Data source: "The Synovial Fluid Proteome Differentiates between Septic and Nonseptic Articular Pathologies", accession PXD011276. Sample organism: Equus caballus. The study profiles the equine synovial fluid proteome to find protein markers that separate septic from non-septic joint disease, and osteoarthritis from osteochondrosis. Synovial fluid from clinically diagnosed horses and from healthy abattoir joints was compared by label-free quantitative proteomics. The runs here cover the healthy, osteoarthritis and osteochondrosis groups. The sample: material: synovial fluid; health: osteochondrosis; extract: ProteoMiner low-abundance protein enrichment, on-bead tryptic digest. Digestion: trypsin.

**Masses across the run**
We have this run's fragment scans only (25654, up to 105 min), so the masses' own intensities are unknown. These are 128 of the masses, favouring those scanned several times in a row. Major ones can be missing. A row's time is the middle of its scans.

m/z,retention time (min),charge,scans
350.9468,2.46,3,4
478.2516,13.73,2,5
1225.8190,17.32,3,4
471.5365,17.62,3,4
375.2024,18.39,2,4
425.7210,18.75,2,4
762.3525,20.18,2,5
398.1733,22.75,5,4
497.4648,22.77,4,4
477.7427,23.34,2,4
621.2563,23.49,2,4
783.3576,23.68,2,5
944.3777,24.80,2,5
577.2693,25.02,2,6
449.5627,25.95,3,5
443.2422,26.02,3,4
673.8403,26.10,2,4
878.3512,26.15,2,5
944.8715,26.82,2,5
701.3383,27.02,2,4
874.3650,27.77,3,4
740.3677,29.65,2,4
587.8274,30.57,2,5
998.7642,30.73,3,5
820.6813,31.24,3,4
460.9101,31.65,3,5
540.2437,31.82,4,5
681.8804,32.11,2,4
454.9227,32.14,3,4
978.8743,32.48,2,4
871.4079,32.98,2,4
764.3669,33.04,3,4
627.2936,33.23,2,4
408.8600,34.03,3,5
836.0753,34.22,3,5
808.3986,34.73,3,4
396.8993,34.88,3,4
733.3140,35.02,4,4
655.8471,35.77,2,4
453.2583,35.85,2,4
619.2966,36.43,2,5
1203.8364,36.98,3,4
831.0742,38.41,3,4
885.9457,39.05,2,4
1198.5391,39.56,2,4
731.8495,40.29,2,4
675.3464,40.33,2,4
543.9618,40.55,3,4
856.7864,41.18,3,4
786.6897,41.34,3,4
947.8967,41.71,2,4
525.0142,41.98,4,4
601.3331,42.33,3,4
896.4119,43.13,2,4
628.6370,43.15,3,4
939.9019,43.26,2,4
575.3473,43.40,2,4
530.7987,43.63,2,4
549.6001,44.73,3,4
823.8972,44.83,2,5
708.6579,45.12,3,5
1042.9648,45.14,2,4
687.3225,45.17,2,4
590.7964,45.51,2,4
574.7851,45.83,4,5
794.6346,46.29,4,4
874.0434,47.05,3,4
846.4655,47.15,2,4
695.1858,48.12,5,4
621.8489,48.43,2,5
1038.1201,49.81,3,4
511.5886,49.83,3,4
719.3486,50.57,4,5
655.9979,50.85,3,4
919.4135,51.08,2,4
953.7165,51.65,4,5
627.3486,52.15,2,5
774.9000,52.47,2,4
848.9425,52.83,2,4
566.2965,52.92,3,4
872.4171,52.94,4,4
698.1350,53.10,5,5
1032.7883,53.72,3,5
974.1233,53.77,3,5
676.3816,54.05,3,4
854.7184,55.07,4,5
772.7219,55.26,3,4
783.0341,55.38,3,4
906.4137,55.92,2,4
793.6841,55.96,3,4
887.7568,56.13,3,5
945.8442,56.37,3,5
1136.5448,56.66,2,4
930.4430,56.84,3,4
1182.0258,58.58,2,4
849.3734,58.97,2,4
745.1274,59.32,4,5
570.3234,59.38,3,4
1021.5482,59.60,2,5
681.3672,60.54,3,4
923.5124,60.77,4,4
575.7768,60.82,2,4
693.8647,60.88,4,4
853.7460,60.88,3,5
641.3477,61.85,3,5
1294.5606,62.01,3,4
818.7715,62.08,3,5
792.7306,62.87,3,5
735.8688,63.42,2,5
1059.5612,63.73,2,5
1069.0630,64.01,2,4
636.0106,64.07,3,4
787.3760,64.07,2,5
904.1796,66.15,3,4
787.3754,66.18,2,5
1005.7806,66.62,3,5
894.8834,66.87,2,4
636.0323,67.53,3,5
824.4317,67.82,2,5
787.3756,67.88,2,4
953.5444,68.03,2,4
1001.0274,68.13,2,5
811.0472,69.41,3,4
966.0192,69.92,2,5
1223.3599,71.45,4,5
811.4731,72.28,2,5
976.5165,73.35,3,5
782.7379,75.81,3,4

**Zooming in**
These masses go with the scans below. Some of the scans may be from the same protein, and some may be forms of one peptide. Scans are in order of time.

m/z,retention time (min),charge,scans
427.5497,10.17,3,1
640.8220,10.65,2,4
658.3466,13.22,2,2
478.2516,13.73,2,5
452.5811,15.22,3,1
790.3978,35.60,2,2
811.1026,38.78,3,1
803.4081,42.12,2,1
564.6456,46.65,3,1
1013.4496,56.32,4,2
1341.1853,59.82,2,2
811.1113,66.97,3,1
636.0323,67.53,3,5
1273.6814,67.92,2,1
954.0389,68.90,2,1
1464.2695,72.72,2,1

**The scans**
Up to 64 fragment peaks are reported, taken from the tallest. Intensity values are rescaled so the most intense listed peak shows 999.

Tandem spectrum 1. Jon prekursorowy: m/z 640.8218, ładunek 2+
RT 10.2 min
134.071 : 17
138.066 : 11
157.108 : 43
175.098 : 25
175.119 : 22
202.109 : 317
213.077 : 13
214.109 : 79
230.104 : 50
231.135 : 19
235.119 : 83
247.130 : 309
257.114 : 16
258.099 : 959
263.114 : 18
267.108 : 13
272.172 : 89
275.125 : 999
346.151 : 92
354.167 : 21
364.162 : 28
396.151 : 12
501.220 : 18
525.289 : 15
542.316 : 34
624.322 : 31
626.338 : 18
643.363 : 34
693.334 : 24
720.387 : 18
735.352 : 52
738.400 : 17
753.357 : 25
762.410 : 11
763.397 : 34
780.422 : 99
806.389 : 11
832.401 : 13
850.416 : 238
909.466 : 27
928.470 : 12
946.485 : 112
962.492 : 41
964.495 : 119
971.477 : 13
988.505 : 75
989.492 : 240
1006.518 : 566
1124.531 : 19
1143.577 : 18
Matched peaks:
  175.119 y1
  272.172 y2
  542.316 y5
  643.363 y6
  780.422 y7
  909.466 y8
  1006.518 y9
  1143.577 y10
  275.125 b2
  501.220 b4
  157.108 y1-H2O
  525.289 y5-NH3
  626.338 y6-NH3
  762.410 y7-H2O
  763.397 y7-NH3
  988.505 y9-H2O
  989.492 y9-NH3
  257.114 b2-H2O
  354.167 b3-H2O
  247.130 a2
  235.119 int(HP)
  267.108 int(EH)
  346.151 int(HPE-H2O)
  364.162 int(HPE)
ID: HHPEHTGGRPR
Posterior probability: 0.99
Competing matches: n/a
Source protein: Fibronectin (FN1, Q28377)

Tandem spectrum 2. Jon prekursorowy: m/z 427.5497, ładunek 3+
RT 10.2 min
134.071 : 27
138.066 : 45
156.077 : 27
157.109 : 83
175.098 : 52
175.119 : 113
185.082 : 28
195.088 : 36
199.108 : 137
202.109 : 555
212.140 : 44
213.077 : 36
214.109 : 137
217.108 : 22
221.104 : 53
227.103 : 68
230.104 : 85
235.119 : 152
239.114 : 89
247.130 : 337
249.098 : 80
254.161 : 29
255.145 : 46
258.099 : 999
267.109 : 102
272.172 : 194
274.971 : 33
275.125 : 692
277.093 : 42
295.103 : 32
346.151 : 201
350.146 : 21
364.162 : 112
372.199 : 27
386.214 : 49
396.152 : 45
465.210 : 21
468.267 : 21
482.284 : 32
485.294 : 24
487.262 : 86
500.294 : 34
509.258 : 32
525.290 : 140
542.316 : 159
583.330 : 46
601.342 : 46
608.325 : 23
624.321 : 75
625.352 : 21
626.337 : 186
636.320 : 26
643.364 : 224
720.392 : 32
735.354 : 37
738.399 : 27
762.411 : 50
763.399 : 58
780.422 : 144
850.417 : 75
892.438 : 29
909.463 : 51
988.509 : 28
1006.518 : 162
Same neutral mass as scan 1, at another charge and at about the same time. Recurring here: that scan's b2, y1, y2, y5, y6, y7, y8 and y9.
Matched peaks:
  175.119 y1
  272.172 y2
  485.294 y4
  542.316 y5
  643.364 y6
  780.422 y7
  909.463 y8
  1006.518 y9
  275.125 b2
  138.066 b2^2
  157.109 y1-H2O
  254.161 y2-H2O
  255.145 y2-NH3
  468.267 y4-NH3
  525.290 y5-NH3
  625.352 y6-H2O
  626.337 y6-NH3
  762.411 y7-H2O
  763.399 y7-NH3
  892.438 y8-NH3
  988.509 y9-H2O
  247.130 a2
  199.108 int(PE-CO)
  221.104 int(HT-H2O)
  227.103 int(PE)
  235.119 int(HP)
  239.114 int(HT)
  249.098 int(EH-H2O)
  267.109 int(EH)
  346.151 int(HPE-H2O)
  364.162 int(HPE)
  372.199 int(TGGR)
  465.210 int(PEHT)
ID: HHPEHTGGRPR
Posterior probability: 0.99
Competing matches: n/a
Source protein: Fibronectin (FN1, Q28377)

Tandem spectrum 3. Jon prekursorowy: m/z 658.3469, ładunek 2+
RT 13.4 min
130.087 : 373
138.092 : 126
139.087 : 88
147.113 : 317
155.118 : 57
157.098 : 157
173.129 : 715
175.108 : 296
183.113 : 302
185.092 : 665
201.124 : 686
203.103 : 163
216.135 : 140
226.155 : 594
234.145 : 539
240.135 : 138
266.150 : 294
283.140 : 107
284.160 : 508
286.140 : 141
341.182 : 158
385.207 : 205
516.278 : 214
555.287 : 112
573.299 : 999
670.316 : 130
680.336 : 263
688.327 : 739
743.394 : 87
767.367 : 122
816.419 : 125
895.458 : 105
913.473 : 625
Matched peaks:
  147.113 y1
  234.145 y2
  516.278 y5
  573.299 y6
  688.327 y7
  816.419 y8
  913.473 y9
  201.124 b2
  743.394 b7
  130.087 y1-NH3
  216.135 y2-H2O
  555.287 y6-H2O
  670.316 y7-H2O
  895.458 y9-H2O
  183.113 b2-H2O
  284.160 b3-H2O
  385.207 b4-H2O
  173.129 a2
  175.108 int(TT-CO)
  185.092 int(TT-H2O)
  203.103 int(TT)
  226.155 int(PK)
  283.140 int(PGQ)
  341.182 int(PKN[Deamidated])
ID: VTTTPKN[Deamidated]GPGQSK
Posterior probability: 0.99
Competing matches: n/a
Source protein: Fibronectin (FN1, Q28377)

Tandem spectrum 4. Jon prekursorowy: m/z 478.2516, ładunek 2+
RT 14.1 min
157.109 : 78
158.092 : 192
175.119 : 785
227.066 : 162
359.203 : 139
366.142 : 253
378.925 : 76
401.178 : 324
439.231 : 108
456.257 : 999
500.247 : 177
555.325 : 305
Matched peaks:
  175.119 y1
  359.203 y3
  456.257 y4
  555.325 y5
  401.178 b3
  500.247 b4
  157.109 y1-H2O
  158.092 y1-NH3
  439.231 y4-NH3
  227.066 b2-H2O
ID: EDRVPPSR
Posterior probability: 0.99
Competing matches: n/a
Source protein: Fibronectin (FN1, Q28377)

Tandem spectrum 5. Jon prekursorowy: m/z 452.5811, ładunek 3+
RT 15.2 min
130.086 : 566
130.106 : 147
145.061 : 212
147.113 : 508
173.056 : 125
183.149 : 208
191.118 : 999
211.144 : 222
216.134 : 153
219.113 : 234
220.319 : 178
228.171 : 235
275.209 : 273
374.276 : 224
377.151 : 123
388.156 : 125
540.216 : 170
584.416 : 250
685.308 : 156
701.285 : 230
Matched peaks:
  147.113 y1
  275.209 y2
  374.276 y3
  584.416 y5
  173.056 b2
  701.285 b6
  130.086 y1-NH3
  145.061 a2
  183.149 int(PI-CO)
  211.144 int(PI)
  228.171 int(VK)
ID: DGQERDAPIVKK
Posterior probability: 0.99
Competing matches: n/a
Source protein: Fibronectin (FN1, Q28377)

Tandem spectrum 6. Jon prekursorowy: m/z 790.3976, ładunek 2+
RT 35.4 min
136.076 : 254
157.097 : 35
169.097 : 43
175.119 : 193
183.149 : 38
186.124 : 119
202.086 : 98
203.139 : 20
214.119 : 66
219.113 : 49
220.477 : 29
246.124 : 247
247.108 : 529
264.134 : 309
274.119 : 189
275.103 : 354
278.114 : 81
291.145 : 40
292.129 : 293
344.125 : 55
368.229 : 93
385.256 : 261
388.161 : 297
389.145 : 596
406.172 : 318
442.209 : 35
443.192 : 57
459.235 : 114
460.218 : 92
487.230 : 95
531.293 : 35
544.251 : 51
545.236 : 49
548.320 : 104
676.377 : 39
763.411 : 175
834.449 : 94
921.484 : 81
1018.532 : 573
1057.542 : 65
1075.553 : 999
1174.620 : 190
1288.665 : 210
Matched peaks:
  175.119 y1
  385.256 y3
  548.320 y4
  676.377 y5
  763.411 y6
  834.449 y7
  921.484 y8
  1018.532 y9
  1075.553 y10
  1174.620 y11
  1288.665 y12
  292.129 b2
  406.172 b3
  368.229 y3-NH3
  531.293 y4-NH3
  1057.542 y10-H2O
  274.119 b2-H2O
  275.103 b2-NH3
  388.161 b3-H2O
  389.145 b3-NH3
  487.230 b4-H2O
  544.251 b5-H2O
  545.236 b5-NH3
  264.134 a2
  157.097 int(VG)
  186.124 int(NV-CO)
  214.119 int(NV)
  278.114 int(YN)
  136.076 imm. Y
ID: QYNVGPSASQYPLR
Posterior probability: 0.99
Competing matches: n/a
Source protein: Fibronectin (FN1, Q28377)

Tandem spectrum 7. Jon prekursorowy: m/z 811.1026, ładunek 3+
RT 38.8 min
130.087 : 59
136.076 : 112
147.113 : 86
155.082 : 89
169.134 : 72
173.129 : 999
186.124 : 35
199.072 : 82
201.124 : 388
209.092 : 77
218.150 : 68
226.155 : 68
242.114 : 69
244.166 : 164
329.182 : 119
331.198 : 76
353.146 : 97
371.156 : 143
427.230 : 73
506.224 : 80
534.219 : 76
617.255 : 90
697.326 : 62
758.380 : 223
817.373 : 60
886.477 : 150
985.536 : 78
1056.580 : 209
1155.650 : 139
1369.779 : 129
Matched peaks:
  147.113 y1
  244.166 y2
  331.198 y3
  758.380 y7
  886.477 y8
  985.536 y9
  1056.580 y10
  1155.650 y11
  1369.779 y13
  201.124 b2
  329.182 b3
  130.087 y1-NH3
  226.155 y2-H2O
  173.129 a2
  155.082 int(PG)
  186.124 int(KG)
  242.114 int(PGS)
  371.156 int(PGSE)
  534.219 int(PGSEY)
  136.076 imm. Y
ID: SLQPGSEYTVTLVAVKGNQQSPK
Posterior probability: 0.99
Competing matches: n/a
Source protein: Fibronectin (FN1, Q28377)

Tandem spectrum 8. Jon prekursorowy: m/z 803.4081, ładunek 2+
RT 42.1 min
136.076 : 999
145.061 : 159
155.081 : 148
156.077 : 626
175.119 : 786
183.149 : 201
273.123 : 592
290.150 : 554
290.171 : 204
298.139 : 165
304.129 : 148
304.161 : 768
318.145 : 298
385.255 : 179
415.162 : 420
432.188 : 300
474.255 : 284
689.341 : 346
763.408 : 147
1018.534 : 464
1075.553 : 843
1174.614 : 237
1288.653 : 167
Against scan 6, the neutral mass is about 26.02 Da heavier. Shared peaks include scan 6's y1, y3, y6, y9, y10, y11 and y12. Moved by the same mass: that scan's b2 to 318.145, b3 to 432.188.
Matched peaks:
  175.119 y1
  385.255 y3
  763.408 y6
  1018.534 y9
  1075.553 y10
  1174.614 y11
  1288.653 y12
  155.081 b1
  318.145 b2
  432.188 b3
  415.162 b3-NH3
  290.150 a2
  136.076 imm. Y
ID: [Delta:H(2)C(2)]-QYNVGPSASQYPLR
Posterior probability: 0.80
Competing matches: anything else, probability 0.20
Source protein: Fibronectin (FN1, Q28377), if the peptide is right

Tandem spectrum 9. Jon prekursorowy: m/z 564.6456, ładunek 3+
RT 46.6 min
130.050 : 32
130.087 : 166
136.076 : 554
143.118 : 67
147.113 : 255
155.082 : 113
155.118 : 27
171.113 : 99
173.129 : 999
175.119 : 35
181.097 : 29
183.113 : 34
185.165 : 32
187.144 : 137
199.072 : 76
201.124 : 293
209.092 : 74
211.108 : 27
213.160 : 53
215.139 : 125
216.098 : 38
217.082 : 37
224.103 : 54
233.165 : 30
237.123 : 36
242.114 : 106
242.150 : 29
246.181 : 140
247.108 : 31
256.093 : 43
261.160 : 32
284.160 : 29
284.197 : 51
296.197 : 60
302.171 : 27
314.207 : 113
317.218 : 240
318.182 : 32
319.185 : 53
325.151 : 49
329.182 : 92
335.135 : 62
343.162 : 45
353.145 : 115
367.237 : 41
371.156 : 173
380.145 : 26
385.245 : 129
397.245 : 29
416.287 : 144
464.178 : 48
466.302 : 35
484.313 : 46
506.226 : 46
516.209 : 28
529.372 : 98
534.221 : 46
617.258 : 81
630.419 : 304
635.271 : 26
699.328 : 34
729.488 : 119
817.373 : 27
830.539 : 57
Relative to scan 7, this peptide measures about 739.37 Da lighter. The peaks in common include that scan's b2, b3 and y1. Moved by the same mass: that scan's y10 to 317.218 (y3 here), y11 to 416.287 (y4 here), y13 to 630.419 (y6 here).
Matched peaks:
  147.113 y1
  246.181 y2
  317.218 y3
  416.287 y4
  529.372 y5
  630.419 y6
  729.488 y7
  830.539 y8
  201.124 b2
  329.182 b3
  699.328 b7
  130.087 y1-NH3
  183.113 b2-H2O
  173.129 a2
  143.118 int(VA-CO)
  155.082 int(PG)
  171.113 int(VA)
  185.165 int(LV-CO)
  187.144 int(TL-CO)
  199.072 int(SE-H2O)
  213.160 int(LV)
  215.139 int(TL)
  217.082 int(SE)
  224.103 int(PGS-H2O)
  242.114 int(PGS)
  242.150 int(LQ)
  284.160 int(TVT-H2O)
  284.197 int(LVA)
  296.197 int(VTL-H2O)
  302.171 int(TVT)
  314.207 int(VTL)
  371.156 int(PGSE)
  380.145 int(SEY)
  385.245 int(TLVA)
  534.221 int(PGSEY)
  635.271 int(PGSEYT)
  136.076 imm. Y
ID: SLQPGSEYTVTLVAVK
Posterior probability: 0.99
Competing matches: n/a
Source protein: Fibronectin (FN1, Q28377)

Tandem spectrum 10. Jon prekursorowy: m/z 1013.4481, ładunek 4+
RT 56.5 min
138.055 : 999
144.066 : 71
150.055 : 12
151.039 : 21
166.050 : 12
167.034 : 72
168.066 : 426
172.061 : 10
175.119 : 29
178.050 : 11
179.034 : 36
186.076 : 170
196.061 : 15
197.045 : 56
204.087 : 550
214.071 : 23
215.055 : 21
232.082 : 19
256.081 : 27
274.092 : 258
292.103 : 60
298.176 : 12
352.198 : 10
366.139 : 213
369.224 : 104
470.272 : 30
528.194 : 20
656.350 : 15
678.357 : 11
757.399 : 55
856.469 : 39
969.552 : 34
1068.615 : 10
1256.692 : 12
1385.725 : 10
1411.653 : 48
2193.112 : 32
Matched peaks: nothing assigned
ID: no reliable match

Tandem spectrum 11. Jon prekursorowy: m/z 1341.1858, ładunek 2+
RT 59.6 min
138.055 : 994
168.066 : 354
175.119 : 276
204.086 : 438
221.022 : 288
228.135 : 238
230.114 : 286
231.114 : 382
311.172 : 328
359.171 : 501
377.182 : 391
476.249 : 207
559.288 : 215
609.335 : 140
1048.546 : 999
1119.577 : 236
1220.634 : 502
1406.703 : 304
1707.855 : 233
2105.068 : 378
Matched peaks:
  175.119 y1
  609.335 y5
  1048.546 y9
  1119.577 y10
  1220.634 y11
  1406.703 y12
  2105.068 y19
  377.182 b3
  476.249 b4
  231.114 b2-H2O
  359.171 b3-H2O
  559.288 b5-H2O
  228.135 int(QV)
  230.114 int(TQ)
ID: FTQVTPTSLTAQWTAPN[Deamidated]VQLTGYR
Posterior probability: 0.50
Competing matches: FTQVTPTSLTAQWTAPNVQ[Deamidated]LTGYR, probability 0.35; anything else, probability 0.15
Too few site-determining ions to place the modification firmly.
Source protein: Fibronectin (FN1, Q28377)

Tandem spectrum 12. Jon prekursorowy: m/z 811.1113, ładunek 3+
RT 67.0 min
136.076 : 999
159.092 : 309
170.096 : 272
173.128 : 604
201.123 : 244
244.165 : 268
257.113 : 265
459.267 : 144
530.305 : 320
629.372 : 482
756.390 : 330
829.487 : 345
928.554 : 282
Matched peaks:
  459.267 y4
  530.305 y5
  629.372 y6
  829.487 y8
  928.554 y9
  201.123 b2
  173.128 a2
  136.076 imm. Y
ID: SITLTNLNPGTEYVVSIVALNGR
Posterior probability: 0.90
Competing matches: n/a
Source protein: Fibronectin (FN1, Q28377)

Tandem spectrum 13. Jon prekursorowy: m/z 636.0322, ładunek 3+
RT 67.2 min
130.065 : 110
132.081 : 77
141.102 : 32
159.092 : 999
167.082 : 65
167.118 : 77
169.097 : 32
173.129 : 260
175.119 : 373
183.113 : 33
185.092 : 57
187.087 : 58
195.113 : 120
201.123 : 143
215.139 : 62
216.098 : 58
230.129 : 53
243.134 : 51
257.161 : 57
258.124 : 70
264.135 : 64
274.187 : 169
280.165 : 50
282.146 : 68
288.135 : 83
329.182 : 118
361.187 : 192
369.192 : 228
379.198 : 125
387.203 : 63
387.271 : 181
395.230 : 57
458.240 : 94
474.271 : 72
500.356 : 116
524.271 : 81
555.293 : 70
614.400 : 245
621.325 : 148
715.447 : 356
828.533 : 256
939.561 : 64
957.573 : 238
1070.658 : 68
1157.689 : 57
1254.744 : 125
Matched peaks:
  175.119 y1
  274.187 y2
  387.271 y3
  500.356 y4
  614.400 y5
  715.447 y6
  828.533 y7
  957.573 y8
  1070.658 y9
  1157.689 y10
  1254.744 y11
  201.123 b2
  387.203 b3
  458.240 b4
  555.293 b5
  257.161 y2-NH3
  939.561 y8-H2O
  183.113 b2-H2O
  369.192 b3-H2O
  173.129 a2
  141.102 int(AP-CO)
  167.082 int(PS-H2O)
  167.118 int(PP-CO)
  169.097 int(AP)
  185.092 int(PS)
  195.113 int(PP)
  215.139 int(LT)
  216.098 int(TN)
  230.129 int(WA-CO)
  243.134 int(IE)
  258.124 int(WA)
  264.135 int(PPS-H2O)
  282.146 int(PPS)
  288.135 int(TW)
  329.182 int(LTN)
  379.198 int(PPPS)
  395.230 int(PPSI)
  524.271 int(PPSIE)
  621.325 int(PPPSIE)
  159.092 imm. W
ID: VTWAPPPSIELTNLLVR
Posterior probability: 0.99
Competing matches: n/a
Source protein: Fibronectin (FN1, Q28377)

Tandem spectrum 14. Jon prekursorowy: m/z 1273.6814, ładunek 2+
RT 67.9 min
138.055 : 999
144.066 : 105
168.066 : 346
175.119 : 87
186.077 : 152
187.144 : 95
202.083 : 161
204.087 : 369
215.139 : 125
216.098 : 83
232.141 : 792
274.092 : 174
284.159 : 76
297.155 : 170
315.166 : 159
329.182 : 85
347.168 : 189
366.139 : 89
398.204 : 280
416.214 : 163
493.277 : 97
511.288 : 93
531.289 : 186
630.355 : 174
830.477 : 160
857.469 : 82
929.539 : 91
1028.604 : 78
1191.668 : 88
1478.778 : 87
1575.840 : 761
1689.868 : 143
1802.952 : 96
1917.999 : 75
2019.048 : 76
Matched peaks:
  175.119 y1
  232.141 y2
  347.168 y3
  531.289 y5
  830.477 y8
  929.539 y9
  1028.604 y10
  1191.668 y11
  1478.778 y14
  1575.840 y15
  1689.868 y16
  1802.952 y17
  202.083 b2
  315.166 b3
  416.214 b4
  630.355 b6
  857.469 b8
  297.155 b3-H2O
  398.204 b4-H2O
  511.288 b5-H2O
  187.144 int(IT-CO)
  215.139 int(IT)
  216.098 int(TN)
  329.182 int(LTN)
ID: NSITLTNLNPGTEYVVSIVALN[Deamidated]GR
Posterior probability: 0.99
Competing matches: n/a
Source protein: Fibronectin (FN1, Q28377)

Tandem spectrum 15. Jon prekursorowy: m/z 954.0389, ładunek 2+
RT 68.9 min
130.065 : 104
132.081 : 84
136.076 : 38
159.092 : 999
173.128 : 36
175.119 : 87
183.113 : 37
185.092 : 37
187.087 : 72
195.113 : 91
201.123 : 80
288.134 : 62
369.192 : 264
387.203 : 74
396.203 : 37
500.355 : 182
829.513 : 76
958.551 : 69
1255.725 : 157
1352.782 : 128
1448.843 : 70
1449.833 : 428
Against scan 13, the neutral mass is about 0.99 Da heavier. Shared peaks include that scan's b2, b3, y1 and y4. Moved by the same mass: that scan's y7 to 829.513, y8 to 958.551, y11 to 1255.725.
Matched peaks:
  175.119 y1
  500.355 y4
  829.513 y7
  958.551 y8
  1255.725 y11
  1352.782 y12
  1449.833 y13
  201.123 b2
  387.203 b3
  183.113 b2-H2O
  369.192 b3-H2O
  173.128 a2
  185.092 int(PS)
  195.113 int(PP)
  288.134 int(TW)
  159.092 imm. W
ID: VTWAPPPSIELTN[Deamidated]LLVR
Posterior probability: 0.98
Competing matches: n/a
Source protein: Fibronectin (FN1, Q28377)

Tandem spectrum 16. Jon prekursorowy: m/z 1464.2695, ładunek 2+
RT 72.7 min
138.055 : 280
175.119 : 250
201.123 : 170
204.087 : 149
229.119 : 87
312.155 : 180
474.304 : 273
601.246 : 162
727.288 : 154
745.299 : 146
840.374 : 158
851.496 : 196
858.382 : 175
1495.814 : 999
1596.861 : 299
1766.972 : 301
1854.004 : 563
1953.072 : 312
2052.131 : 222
Matched peaks:
  175.119 y1
  474.304 y4
  851.496 y7
  1495.814 y13
  1596.861 y14
  1766.972 y16
  1854.004 y17
  1953.072 y18
  2052.131 y19
  229.119 b2
  312.155 b3-H2O
  601.246 b6-H2O
  745.299 b8-H2O
  858.382 b9-H2O
  201.123 a2
ID: EVTSDSGSIVVSGLTPGVEYVYTISVLR
Posterior probability: 0.90
Competing matches: n/a
Source protein: Fibronectin (FN1, Q28377)

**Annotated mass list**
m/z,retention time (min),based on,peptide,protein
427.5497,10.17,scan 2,HHPEHTGGRPR,FN1
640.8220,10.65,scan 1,HHPEHTGGRPR,FN1
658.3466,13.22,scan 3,VTTTPKN[Deamidated]GPGQSK,FN1
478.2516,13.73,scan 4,EDRVPPSR,FN1
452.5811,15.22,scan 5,DGQERDAPIVKK,FN1
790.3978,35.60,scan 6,QYNVGPSASQYPLR,FN1
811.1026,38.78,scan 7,SLQPGSEYTVTLVAVKGNQQSPK,FN1
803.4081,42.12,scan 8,[Delta:H(2)C(2)]-QYNVGPSASQYPLR (uncertain),"FN1, if the peptide is right"
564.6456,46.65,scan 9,SLQPGSEYTVTLVAVK,FN1
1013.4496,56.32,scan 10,no label,-
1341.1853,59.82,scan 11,FTQVTPTSLTAQWTAPN[Deamidated]VQLTGYR (site uncertain),FN1
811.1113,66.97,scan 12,SITLTNLNPGTEYVVSIVALNGR,FN1
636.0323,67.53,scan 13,VTWAPPPSIELTNLLVR,FN1
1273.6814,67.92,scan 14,NSITLTNLNPGTEYVVSIVALN[Deamidated]GR,FN1
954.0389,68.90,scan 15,VTWAPPPSIELTN[Deamidated]LLVR,FN1
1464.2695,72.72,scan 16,EVTSDSGSIVVSGLTPGVEYVYTISVLR,FN1

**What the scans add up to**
- Scans 1, 2, 3, 4, 5, 6, 7, 9, 11, 12, 13, 14, 15 and 16: 12 peptides of Fibronectin (FN1, Q28377). These scans cover residues 1041-1077, 1130-1169, 1376-1392, 1483-1525, 1665-1677 and 1821-1844 of its 2477 residues. Scan 8 may belong here too.